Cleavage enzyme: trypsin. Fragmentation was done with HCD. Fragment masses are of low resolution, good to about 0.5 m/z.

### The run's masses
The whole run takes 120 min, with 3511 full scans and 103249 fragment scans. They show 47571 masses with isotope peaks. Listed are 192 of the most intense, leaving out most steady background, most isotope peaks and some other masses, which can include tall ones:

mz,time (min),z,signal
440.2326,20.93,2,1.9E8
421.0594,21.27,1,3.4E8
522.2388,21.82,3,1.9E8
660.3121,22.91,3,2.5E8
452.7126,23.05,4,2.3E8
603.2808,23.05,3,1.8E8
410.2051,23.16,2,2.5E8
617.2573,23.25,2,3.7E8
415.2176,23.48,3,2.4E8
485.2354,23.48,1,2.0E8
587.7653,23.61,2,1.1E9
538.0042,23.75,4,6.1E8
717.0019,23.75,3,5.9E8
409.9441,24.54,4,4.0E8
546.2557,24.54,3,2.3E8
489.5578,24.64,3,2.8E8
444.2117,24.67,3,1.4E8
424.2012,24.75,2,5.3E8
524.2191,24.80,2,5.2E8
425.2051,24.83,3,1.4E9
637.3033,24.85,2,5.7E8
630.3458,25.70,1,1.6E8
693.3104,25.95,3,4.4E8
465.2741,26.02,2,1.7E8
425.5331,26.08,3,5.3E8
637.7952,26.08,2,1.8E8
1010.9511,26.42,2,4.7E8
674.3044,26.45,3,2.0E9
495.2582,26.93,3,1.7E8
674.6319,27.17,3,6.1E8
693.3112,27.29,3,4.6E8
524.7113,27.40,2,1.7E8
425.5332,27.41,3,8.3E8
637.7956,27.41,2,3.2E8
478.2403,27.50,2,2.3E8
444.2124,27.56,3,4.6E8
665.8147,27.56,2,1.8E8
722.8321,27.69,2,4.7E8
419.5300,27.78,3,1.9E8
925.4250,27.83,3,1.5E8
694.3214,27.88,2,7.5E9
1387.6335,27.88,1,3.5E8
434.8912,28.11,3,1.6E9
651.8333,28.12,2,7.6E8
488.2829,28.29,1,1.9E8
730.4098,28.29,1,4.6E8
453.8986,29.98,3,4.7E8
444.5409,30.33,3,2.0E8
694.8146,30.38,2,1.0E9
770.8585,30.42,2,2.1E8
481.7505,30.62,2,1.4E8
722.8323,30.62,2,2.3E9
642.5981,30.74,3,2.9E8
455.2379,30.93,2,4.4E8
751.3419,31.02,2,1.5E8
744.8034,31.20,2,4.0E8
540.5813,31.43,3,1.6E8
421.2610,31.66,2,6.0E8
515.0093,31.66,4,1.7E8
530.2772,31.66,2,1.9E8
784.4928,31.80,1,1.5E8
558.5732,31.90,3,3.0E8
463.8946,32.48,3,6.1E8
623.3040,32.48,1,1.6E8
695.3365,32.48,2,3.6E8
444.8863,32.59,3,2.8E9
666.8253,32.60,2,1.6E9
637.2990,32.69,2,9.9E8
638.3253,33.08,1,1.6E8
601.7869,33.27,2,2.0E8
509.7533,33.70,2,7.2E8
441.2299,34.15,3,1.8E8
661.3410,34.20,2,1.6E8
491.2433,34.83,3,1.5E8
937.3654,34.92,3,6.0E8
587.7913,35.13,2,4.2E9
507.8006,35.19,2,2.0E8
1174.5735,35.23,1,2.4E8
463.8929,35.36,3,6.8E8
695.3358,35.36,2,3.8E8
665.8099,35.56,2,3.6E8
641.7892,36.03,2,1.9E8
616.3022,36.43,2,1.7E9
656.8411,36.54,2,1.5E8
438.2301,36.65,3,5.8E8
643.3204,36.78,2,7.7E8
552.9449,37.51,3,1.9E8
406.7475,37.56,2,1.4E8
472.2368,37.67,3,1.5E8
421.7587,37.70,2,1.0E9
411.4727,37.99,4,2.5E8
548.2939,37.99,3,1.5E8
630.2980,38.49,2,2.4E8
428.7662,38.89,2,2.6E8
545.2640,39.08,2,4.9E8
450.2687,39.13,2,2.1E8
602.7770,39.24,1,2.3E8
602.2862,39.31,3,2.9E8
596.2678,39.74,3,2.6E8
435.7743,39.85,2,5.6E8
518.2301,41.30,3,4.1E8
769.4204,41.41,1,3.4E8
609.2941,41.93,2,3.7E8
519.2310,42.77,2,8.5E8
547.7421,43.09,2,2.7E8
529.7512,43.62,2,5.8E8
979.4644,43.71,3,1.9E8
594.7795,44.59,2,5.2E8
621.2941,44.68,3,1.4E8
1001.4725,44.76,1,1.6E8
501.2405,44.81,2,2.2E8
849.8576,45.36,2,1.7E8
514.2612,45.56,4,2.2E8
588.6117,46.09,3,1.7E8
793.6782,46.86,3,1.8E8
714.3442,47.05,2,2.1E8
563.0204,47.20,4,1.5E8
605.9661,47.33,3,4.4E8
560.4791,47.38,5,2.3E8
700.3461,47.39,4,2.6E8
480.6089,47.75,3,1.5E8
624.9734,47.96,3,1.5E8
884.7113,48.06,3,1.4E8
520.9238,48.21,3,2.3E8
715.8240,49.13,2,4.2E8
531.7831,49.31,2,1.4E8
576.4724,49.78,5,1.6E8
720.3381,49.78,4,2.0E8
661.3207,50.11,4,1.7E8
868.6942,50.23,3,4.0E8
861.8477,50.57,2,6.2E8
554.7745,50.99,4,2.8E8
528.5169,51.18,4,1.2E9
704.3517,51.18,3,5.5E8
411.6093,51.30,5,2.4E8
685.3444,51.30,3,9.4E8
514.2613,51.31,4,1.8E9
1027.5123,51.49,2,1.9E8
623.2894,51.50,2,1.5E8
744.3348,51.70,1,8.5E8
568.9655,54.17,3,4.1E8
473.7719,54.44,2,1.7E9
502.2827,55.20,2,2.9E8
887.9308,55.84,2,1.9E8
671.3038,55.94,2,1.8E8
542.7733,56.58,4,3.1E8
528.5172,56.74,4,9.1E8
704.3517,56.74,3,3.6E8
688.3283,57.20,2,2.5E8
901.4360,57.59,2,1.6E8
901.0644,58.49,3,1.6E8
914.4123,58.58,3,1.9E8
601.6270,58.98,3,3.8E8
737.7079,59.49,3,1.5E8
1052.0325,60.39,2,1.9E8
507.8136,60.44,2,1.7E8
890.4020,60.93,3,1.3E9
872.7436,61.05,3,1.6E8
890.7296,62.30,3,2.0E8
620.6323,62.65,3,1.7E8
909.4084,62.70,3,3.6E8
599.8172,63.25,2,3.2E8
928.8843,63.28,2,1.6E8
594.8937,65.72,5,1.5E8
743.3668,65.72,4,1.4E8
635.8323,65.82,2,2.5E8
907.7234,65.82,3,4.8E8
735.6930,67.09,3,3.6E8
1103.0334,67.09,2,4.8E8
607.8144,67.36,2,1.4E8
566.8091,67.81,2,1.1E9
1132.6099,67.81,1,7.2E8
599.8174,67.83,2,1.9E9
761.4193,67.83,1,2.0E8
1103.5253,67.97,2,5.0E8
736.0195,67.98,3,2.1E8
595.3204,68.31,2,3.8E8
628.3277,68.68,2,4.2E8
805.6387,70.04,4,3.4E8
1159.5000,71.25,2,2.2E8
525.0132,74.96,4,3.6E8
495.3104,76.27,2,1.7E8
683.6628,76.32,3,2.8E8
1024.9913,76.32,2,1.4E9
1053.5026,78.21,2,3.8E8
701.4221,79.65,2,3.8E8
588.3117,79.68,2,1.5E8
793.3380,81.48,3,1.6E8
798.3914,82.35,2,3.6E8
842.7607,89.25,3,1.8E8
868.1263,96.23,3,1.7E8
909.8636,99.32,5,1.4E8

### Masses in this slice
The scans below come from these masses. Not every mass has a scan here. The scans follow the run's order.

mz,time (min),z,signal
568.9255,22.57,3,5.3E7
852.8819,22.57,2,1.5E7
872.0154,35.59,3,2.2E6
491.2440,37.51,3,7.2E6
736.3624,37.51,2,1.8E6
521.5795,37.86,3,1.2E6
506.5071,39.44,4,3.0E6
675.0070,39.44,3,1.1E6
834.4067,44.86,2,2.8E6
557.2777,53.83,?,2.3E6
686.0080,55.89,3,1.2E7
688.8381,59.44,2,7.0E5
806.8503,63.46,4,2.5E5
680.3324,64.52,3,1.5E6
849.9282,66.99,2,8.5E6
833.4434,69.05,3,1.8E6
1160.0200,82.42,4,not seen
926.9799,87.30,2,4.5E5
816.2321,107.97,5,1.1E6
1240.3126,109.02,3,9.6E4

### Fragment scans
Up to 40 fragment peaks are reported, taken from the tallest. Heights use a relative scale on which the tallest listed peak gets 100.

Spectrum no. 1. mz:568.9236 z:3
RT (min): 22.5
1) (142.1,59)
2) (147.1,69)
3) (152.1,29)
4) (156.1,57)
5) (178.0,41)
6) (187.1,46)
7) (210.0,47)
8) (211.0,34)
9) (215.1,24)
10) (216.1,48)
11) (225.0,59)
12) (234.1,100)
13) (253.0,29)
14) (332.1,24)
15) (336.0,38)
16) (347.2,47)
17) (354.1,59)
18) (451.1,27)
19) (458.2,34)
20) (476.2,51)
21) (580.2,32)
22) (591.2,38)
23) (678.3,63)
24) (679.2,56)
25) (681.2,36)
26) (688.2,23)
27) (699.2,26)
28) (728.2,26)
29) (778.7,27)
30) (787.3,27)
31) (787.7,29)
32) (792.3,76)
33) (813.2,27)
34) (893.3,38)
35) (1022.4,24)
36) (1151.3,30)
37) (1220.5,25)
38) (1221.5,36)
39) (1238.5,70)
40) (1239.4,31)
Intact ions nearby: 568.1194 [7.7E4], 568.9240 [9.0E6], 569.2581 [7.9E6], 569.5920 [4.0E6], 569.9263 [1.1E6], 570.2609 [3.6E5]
Hits:
#1 LTDHSEETNSDELSK (prob. 0.99)
Fragment matches: 147.1 (y1) | 234.1 (y2) | 347.2 (y3) | 476.2 (y4) | 591.2 (y5) | 678.3 (y6) | 792.3 (y7) | 893.3 (y8) | 1022.4 (y9) | 1151.3 (y10) | 1238.5 (y11) | 688.2 (y12++) | 215.1 (b2) | 1220.5 (y11-H2O) | 787.3 (y14-H2O++) | 187.1 (a2) | 1239.4 (y11 iso1)

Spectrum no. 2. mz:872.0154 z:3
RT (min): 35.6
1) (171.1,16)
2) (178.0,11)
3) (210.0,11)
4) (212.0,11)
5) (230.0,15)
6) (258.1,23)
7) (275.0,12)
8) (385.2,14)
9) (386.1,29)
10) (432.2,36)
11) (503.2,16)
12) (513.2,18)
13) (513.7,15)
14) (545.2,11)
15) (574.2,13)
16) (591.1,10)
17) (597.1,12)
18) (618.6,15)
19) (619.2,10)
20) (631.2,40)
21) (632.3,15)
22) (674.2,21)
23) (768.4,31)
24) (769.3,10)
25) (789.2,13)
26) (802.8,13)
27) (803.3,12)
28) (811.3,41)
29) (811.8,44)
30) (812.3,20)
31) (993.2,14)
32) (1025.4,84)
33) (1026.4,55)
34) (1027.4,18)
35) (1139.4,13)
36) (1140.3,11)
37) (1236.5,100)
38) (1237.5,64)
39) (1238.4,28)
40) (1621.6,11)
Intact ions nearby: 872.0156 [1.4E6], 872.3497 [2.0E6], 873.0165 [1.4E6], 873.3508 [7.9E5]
Hits:
#1 FGPTC(cam)ADEDPC(cam)QPNPC(cam)HGAAPC(cam)R (prob. 0.99)
Fragment matches: 432.2 (y3) | 503.2 (y4) | 574.2 (y5) | 631.2 (y6) | 768.4 (y7) | 1025.4 (y9) | 513.2 (y9++) | 1139.4 (y10) | 1236.5 (y11) | 618.6 (y11++) | 1621.6 (y14) | 811.8 (y14++) | 993.2 (b9) | 386.1 (b4-NH3) | 545.2 (b5-H2O) | 674.2 (y12-NH3++ or y12-H2O++) | 802.8 (y14-NH3++ or y14-H2O++) | 632.3 (y6 iso1) | 769.3 (y7 iso1) | 1237.5 (y11 iso1)

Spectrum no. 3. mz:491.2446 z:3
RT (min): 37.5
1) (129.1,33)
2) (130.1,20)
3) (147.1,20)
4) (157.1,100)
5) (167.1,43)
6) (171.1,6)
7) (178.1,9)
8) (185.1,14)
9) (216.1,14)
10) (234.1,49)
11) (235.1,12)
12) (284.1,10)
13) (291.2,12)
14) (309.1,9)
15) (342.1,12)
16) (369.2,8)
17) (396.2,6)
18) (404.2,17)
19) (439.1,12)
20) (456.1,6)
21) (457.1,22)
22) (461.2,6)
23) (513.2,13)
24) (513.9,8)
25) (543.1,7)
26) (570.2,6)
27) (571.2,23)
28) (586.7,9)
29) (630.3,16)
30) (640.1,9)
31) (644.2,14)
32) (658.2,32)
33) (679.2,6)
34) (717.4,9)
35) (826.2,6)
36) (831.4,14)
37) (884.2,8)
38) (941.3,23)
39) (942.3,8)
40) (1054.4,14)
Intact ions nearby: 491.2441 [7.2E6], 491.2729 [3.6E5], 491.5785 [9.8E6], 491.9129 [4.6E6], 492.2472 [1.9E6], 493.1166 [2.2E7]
Hits:
#1 ALDFH(cam)NSPEGISK (prob. 0.90)
Fragment matches: 147.1 (y1) | 234.1 (y2) | 404.2 (y4) | 630.3 (y6) | 717.4 (y7) | 831.4 (y8) | 513.2 (y9++) | 586.7 (y10++) | 644.2 (y11++) | 185.1 (b2) | 129.1 (y1-H2O) | 216.1 (y2-H2O) | 167.1 (b2-H2O) | 369.2 (b6-H2O++) | 461.2 (b8-H2O++) | 157.1 (a2)

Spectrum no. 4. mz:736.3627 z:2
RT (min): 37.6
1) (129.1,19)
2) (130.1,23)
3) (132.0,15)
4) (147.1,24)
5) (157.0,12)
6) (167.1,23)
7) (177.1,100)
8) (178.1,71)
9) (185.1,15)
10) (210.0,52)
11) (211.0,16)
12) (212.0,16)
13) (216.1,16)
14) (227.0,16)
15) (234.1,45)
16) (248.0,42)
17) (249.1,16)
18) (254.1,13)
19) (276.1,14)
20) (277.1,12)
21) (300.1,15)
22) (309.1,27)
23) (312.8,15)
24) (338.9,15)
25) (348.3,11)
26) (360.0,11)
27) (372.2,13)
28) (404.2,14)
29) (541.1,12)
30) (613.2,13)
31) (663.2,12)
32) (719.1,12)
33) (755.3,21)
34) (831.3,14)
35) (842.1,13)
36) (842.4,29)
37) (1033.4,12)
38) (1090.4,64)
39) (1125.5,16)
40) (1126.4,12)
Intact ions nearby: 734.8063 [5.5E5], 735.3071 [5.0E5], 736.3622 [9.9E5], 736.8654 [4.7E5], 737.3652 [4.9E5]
Same neutral mass as scan 3, at another charge and at about the same time. The peaks in common include that scan's b2, y1, y2, y4 and y8.
Hits:
#1 ALDFH(cam)NSPEGISK (prob. 0.70)
#2 another sequence or form (prob. 0.30)
Fragment matches: 147.1 (y1) | 234.1 (y2) | 404.2 (y4) | 831.3 (y8) | 185.1 (b2) | 300.1 (b3) | 755.3 (b6) | 842.4 (b7) | 1125.5 (b10) | 129.1 (y1-H2O) | 130.1 (y1-NH3) | 216.1 (y2-H2O) | 167.1 (b2-H2O) | 157.0 (a2) | 613.2 (a5 or y6-NH3) | 1126.4 (b10 iso1)

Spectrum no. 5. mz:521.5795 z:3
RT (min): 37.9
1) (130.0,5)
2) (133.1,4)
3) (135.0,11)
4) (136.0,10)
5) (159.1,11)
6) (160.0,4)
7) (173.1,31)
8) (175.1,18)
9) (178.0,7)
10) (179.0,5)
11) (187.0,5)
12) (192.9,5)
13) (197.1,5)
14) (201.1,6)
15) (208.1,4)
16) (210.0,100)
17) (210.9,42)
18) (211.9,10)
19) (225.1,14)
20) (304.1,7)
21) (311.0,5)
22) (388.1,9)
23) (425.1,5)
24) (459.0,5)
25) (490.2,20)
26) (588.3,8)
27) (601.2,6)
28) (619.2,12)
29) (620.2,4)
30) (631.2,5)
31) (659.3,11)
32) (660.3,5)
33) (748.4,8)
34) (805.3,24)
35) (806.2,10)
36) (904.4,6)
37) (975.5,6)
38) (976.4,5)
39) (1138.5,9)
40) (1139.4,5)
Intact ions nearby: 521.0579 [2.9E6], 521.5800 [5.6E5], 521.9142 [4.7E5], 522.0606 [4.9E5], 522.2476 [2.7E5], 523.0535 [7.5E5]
Hits:
#1 TVSHYAVGEEWER (prob. 0.99)
Fragment matches: 175.1 (y1) | 304.1 (y2) | 490.2 (y3) | 619.2 (y4) | 748.4 (y5) | 805.3 (y6) | 904.4 (y7) | 975.5 (y8) | 1138.5 (y9) | 201.1 (b2) | 425.1 (b4) | 588.3 (b5) | 659.3 (b6) | 601.2 (y4-H2O) | 173.1 (a2) | 159.1 (Imm-W) | 620.2 (y4 iso1) | 660.3 (b6 iso1) | 806.2 (y6 iso1) | 976.4 (y8 iso1) | 1139.4 (y9 iso1)

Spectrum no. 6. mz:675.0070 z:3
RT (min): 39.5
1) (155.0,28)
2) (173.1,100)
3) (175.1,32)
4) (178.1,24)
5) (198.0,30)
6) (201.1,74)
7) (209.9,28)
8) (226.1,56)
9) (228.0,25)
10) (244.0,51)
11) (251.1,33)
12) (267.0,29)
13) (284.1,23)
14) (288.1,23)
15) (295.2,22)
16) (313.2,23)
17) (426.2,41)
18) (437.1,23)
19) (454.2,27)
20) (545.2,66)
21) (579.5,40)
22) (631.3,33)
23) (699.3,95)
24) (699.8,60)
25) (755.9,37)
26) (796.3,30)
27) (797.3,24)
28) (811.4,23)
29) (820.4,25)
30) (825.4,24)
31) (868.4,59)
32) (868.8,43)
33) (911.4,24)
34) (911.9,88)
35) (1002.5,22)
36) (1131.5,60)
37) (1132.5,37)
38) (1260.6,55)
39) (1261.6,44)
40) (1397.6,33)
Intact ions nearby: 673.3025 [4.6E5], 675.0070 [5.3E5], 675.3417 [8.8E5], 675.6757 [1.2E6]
Hits:
#1 AESPQLHEEESLKEQLR (prob. 0.99)
Fragment matches: 175.1 (y1) | 545.2 (y4) | 437.1 (y7++) | 1002.5 (y8) | 1131.5 (y9) | 1260.6 (y10) | 631.3 (y10++) | 1397.6 (y11) | 699.3 (y11++) | 755.9 (y12++) | 820.4 (y13++) | 911.9 (y15++) | 201.1 (b2) | 173.1 (a2) | 288.1 (b3 or y2) | 579.5 (y14+++ or b15+++) | 811.4 (y13-NH3++ or y13-H2O++) | 868.4 (y14++ or b15++) | 1132.5 (y9 iso1) | 1261.6 (y10 iso1)

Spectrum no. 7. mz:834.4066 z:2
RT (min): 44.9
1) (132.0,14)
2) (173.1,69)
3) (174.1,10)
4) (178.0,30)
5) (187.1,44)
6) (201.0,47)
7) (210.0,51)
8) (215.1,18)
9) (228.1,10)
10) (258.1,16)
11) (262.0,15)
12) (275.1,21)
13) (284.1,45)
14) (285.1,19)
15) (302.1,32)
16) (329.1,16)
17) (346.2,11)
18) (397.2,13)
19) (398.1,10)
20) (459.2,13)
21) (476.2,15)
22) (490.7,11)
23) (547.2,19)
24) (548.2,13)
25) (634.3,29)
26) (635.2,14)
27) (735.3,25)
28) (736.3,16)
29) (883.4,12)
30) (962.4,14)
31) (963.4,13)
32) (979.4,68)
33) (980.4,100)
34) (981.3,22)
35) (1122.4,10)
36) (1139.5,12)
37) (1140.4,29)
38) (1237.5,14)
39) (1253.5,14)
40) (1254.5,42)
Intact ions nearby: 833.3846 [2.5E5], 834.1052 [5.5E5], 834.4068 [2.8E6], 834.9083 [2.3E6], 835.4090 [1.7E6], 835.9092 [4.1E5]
Hits:
#1 TVTINC(cam)PFTSANSQK (prob. 0.99)
Fragment matches: 275.1 (y2) | 476.2 (y4) | 547.2 (y5) | 634.3 (y6) | 735.3 (y7) | 979.4 (y9) | 490.7 (y9++) | 1139.5 (y10) | 1253.5 (y11) | 201.0 (b2) | 302.1 (b3) | 258.1 (y2-NH3) | 459.2 (y4-NH3) | 962.4 (y9-NH3) | 1122.4 (y10-NH3) | 284.1 (b3-H2O) | 397.2 (b4-H2O) | 173.1 (a2) | 635.2 (y6 iso1)

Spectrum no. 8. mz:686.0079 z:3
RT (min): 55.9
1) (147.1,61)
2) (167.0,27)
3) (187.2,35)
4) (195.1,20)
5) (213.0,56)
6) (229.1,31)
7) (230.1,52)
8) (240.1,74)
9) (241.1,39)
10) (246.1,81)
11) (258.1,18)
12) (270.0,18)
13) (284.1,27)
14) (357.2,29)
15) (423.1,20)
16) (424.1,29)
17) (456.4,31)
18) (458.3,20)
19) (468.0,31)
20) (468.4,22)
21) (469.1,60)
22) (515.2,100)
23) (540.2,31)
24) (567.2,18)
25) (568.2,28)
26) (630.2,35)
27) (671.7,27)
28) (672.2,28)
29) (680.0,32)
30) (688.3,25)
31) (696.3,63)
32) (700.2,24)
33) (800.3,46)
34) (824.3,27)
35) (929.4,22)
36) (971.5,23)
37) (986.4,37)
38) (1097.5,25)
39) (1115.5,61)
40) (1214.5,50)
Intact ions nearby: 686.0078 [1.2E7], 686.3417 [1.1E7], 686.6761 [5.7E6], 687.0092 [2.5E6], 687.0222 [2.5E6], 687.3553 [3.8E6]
Hits:
#1 QELDVEKVEGELGDGPDVK (prob. 0.99)
Fragment matches: 147.1 (y1) | 246.1 (y2) | 458.3 (y4) | 515.2 (y5) | 630.2 (y6) | 800.3 (y8) | 929.4 (y9) | 986.4 (y10) | 1115.5 (y11) | 1214.5 (y12) | 672.2 (y13++) | 1097.5 (y11-H2O) | 469.1 (b4-NH3) | 567.2 (b5-H2O) | 568.2 (b5-NH3) | 696.3 (b6-H2O) | 824.3 (b7-H2O) | 230.1 (a2) | 258.1 (b2 or y5++) | 680.0 (precursor-H2O+++)

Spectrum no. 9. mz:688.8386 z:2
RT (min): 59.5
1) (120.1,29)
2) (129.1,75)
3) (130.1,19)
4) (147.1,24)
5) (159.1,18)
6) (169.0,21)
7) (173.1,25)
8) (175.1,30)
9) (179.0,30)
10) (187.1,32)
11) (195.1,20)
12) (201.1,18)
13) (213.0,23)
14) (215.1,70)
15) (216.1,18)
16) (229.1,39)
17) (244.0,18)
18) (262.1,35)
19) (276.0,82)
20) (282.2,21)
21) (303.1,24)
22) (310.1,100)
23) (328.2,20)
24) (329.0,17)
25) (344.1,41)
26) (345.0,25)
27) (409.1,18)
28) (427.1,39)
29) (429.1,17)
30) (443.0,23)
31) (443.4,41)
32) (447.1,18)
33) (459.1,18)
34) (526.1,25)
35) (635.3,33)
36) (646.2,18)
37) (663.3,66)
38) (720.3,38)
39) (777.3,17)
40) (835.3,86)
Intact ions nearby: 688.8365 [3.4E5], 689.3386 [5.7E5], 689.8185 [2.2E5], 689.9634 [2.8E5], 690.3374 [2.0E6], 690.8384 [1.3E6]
Hits:
#1 VDIDVPDVDVHGP (prob. 0.99)
Fragment matches: 173.1 (y2) | 310.1 (y3) | 409.1 (y4) | 835.3 (y8) | 215.1 (b2) | 328.2 (b3) | 443.4 (b4) | 187.1 (a2)

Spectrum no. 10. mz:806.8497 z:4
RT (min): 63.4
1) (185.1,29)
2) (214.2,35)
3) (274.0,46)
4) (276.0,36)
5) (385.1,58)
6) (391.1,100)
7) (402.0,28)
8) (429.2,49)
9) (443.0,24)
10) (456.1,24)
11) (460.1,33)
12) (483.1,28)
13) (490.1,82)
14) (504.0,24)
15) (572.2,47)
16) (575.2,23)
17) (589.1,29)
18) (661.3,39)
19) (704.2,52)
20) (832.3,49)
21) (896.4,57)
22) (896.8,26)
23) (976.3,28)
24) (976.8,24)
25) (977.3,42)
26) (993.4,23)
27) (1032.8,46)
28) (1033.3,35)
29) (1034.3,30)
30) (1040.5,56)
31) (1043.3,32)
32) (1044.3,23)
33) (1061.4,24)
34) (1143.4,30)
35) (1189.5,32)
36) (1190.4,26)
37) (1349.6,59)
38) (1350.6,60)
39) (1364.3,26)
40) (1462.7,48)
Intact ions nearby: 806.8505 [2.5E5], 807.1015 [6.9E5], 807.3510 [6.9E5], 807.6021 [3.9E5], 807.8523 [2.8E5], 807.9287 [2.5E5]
Hits:
#1 QIC(cam)VC(cam)DNGNVLC(cam)DDVIC(cam)DELKDC(cam)PNAK (prob. 0.99)
Fragment matches: 429.2 (y4) | 589.1 (y5) | 704.2 (y6) | 832.3 (y7) | 1189.5 (y10) | 1349.6 (y11) | 1462.7 (y12) | 896.4 (y15++) | 976.3 (y16++) | 661.3 (b5) | 1061.4 (b9) | 572.2 (y5-NH3) | 385.1 (b3-NH3) | 1143.4 (b10-NH3) | 214.2 (a2) | 1032.8 (y17++ or y26+++) | 1190.4 (y10 iso1) | 1350.6 (y11 iso1)

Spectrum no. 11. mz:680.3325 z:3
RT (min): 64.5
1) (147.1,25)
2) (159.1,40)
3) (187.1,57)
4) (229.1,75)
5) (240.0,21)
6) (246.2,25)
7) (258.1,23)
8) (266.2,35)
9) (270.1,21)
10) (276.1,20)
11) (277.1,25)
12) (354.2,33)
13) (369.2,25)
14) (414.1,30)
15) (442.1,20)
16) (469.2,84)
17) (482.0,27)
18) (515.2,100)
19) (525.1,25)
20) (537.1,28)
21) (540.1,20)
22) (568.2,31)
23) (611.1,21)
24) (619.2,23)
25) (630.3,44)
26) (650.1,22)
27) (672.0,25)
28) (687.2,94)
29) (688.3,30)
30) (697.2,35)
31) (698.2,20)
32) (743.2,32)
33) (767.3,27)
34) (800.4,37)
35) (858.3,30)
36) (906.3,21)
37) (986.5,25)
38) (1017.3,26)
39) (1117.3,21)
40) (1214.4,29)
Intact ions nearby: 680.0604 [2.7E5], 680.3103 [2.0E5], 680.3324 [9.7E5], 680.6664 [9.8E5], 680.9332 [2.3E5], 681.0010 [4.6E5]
Relative to scan 8, this peptide measures about 17.03 Da lighter. Recurring here: that scan's y1, y2, y5, y6, y8, y10 and y13++.
Hits:
#1 (pyro)-QELDVEKVEGELGDGPDVK (prob. 0.99)
Fragment matches: 147.1 (y1) | 246.2 (y2) | 515.2 (y5) | 258.1 (y5++) | 630.3 (y6) | 687.2 (y7) | 800.4 (y8) | 986.5 (y10) | 672.0 (y13++) | 354.2 (b3) | 469.2 (b4) | 568.2 (b5) | 697.2 (b6) | 229.1 (y2-NH3) | 688.3 (y7 iso1) | 698.2 (b6 iso1)

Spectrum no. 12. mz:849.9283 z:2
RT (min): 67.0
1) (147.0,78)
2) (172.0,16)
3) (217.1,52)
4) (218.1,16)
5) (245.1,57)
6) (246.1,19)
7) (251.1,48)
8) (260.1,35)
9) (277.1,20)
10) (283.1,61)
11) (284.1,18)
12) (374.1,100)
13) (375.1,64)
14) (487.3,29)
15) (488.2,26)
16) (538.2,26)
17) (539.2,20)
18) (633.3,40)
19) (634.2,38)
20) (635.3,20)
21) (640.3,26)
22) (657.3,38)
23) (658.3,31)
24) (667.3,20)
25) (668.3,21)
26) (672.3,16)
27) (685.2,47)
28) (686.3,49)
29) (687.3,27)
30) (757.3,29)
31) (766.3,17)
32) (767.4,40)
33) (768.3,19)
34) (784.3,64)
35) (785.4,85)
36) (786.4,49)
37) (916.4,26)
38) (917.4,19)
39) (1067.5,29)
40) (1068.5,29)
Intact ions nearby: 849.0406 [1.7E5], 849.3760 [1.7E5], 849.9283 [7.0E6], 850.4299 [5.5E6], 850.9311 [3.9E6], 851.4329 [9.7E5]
Hits:
#1 LHTDAFVPGQPFELQ (prob. 0.99)
Fragment matches: 147.0 (y1) | 260.1 (y2) | 633.3 (y5) | 251.1 (b2) | 538.2 (b5) | 685.2 (b6) | 784.3 (b7) | 667.3 (b6-H2O) | 668.3 (b6-NH3) | 766.3 (b7-H2O) | 657.3 (a6)

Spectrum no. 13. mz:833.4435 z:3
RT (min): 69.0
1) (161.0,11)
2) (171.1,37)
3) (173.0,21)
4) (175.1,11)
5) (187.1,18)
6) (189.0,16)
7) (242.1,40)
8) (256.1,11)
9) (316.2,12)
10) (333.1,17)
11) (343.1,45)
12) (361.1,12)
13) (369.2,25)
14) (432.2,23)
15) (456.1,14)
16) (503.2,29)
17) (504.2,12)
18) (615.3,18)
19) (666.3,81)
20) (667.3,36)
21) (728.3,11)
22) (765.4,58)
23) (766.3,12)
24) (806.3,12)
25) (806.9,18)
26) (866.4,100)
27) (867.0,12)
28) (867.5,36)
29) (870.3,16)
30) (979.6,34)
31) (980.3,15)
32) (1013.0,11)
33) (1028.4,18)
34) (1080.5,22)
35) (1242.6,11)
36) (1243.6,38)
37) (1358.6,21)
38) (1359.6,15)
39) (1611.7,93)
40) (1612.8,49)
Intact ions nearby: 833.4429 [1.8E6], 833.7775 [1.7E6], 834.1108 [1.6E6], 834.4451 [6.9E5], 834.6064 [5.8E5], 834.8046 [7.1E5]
Hits:
#1 STATIN(deam)GLKPGVDYTITVYAVTGR (prob. 0.85)
#2 another sequence or form (prob. 0.15)
Fragment matches: 175.1 (y1) | 333.1 (y3) | 432.2 (y4) | 503.2 (y5) | 666.3 (y6) | 765.4 (y7) | 866.4 (y8) | 979.6 (y9) | 1080.5 (y10) | 1243.6 (y11) | 1358.6 (y12) | 1611.7 (y15) | 806.9 (y15++) | 1013.0 (y19++) | 189.0 (b2) | 361.1 (b4) | 316.2 (y3-NH3) | 171.1 (b2-H2O) | 242.1 (b3-H2O) | 343.1 (b4-H2O) | 456.1 (b5-H2O) | 161.0 (a2) | 870.3 (y16++ or b9-NH3) | 504.2 (y5 iso1) | 667.3 (y6 iso1) | 766.3 (y7 iso1) | 1359.6 (y12 iso1) | 1612.8 (y15 iso1)

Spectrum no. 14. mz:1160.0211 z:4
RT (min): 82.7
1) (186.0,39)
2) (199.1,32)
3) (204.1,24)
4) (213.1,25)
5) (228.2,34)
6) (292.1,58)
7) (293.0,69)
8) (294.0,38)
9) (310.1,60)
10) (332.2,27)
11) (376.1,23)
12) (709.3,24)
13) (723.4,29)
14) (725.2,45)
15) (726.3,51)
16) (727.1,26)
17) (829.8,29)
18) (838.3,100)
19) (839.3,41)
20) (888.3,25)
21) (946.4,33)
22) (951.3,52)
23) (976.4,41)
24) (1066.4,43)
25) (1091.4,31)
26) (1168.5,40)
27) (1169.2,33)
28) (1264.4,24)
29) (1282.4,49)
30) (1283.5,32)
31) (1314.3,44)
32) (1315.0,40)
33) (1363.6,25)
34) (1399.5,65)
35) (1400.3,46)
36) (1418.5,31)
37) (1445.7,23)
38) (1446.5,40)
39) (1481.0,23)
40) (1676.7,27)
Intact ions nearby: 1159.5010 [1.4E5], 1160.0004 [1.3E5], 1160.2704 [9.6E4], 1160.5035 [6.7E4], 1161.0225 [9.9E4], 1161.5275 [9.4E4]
Hits:
#1 GNDDHWIIDTDYETYAVQYSCRLLNLDGTCADSYSFVFAR (prob. 0.90)
Fragment matches: 726.3 (y6) | 976.4 (y8) | 1091.4 (y9) | 1315.0 (y23++) | 725.2 (b6) | 838.3 (b7) | 951.3 (b8) | 1066.4 (b9) | 1282.4 (b11) | 1445.7 (b12) | 723.4 (b12++) | 228.2 (y2-H2O) | 376.1 (y3-NH3) | 709.3 (y6-NH3) | 1264.4 (b11-H2O) | 727.1 (y6 iso1) | 839.3 (b7 iso1) | 1283.5 (b11 iso1)

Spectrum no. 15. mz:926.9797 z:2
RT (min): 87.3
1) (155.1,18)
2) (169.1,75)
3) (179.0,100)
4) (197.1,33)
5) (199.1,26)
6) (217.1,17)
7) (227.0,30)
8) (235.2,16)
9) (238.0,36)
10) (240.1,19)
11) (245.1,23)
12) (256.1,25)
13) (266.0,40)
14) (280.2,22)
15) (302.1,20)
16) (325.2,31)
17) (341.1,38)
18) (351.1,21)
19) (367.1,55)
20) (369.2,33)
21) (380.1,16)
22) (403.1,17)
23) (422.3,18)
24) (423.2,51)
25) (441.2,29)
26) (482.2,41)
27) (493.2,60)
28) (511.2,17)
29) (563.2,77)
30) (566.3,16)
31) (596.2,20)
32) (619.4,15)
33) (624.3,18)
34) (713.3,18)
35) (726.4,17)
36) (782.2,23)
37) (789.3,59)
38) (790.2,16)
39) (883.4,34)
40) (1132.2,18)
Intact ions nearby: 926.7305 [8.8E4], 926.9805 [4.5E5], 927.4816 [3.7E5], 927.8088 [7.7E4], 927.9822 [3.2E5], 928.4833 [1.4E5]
Hits:
#1 AAPASILPFPVPEPVTSC(cam) (prob. 0.99)
Fragment matches: 179.0 (y1) | 266.0 (y2) | 367.1 (y3) | 563.2 (y5) | 789.3 (y7) | 240.1 (b3) | 511.2 (b6) | 624.3 (b7) | 380.1 (b5-H2O) | 493.2 (b6-H2O) | 790.2 (y7 iso1)

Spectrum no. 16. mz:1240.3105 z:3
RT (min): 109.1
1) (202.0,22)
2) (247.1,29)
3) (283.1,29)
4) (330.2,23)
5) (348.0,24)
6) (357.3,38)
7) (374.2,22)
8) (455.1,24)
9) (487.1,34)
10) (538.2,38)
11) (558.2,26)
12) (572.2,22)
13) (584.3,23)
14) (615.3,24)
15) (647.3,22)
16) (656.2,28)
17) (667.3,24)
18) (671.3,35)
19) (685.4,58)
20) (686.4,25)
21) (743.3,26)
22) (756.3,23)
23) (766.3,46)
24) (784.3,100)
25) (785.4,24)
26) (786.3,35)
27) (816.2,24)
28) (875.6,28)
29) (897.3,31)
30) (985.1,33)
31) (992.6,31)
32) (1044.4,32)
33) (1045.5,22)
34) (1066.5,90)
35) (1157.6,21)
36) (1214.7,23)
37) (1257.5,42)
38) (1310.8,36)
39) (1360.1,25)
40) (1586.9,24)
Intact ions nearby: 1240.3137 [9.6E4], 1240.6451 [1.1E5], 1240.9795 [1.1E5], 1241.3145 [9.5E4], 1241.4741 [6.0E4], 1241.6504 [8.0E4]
Compared with scan 12, the neutral mass is about 2020.07 Da heavier. Shared peaks include that scan's b5, b6 and b7.
Hits:
#1 LHTDAFVPGQPFELQFLVLENEYQVFVNSKPI (prob. 0.60)
#2 another sequence or form (prob. 0.40)
Fragment matches: 357.3 (y3) | 558.2 (y5) | 538.2 (b5) | 685.4 (b6) | 784.3 (b7) | 1066.5 (b10) | 1310.8 (b12) | 656.2 (b12++) | 667.3 (b6-H2O) | 766.3 (b7-H2O) | 756.3 (a7) | 686.4 (b6 iso1) | 785.4 (b7 iso1)

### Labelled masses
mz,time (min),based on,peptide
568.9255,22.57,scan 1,LTDHSEETNSDELSK
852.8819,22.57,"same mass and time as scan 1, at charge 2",LTDHSEETNSDELSK
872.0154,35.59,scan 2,FGPTC(cam)ADEDPC(cam)QPNPC(cam)HGAAPC(cam)R
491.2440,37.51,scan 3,ALDFH(cam)NSPEGISK
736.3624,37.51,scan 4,ALDFH(cam)NSPEGISK (uncertain)
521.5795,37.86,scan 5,TVSHYAVGEEWER
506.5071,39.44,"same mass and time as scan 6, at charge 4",AESPQLHEEESLKEQLR
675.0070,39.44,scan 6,AESPQLHEEESLKEQLR
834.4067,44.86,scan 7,TVTINC(cam)PFTSANSQK
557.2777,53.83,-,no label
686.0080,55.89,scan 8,QELDVEKVEGELGDGPDVK
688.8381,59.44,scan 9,VDIDVPDVDVHGP
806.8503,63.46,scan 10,QIC(cam)VC(cam)DNGNVLC(cam)DDVIC(cam)DELKDC(cam)PNAK
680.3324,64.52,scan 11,(pyro)-QELDVEKVEGELGDGPDVK
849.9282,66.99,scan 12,LHTDAFVPGQPFELQ
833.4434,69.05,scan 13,STATIN(deam)GLKPGVDYTITVYAVTGR
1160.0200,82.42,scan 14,GNDDHWIIDTDYETYAVQYSCRLLNLDGTCADSYSFVFAR
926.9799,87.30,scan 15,AAPASILPFPVPEPVTSC(cam)
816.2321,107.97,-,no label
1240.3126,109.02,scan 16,LHTDAFVPGQPFELQFLVLENEYQVFVNSKPI (uncertain)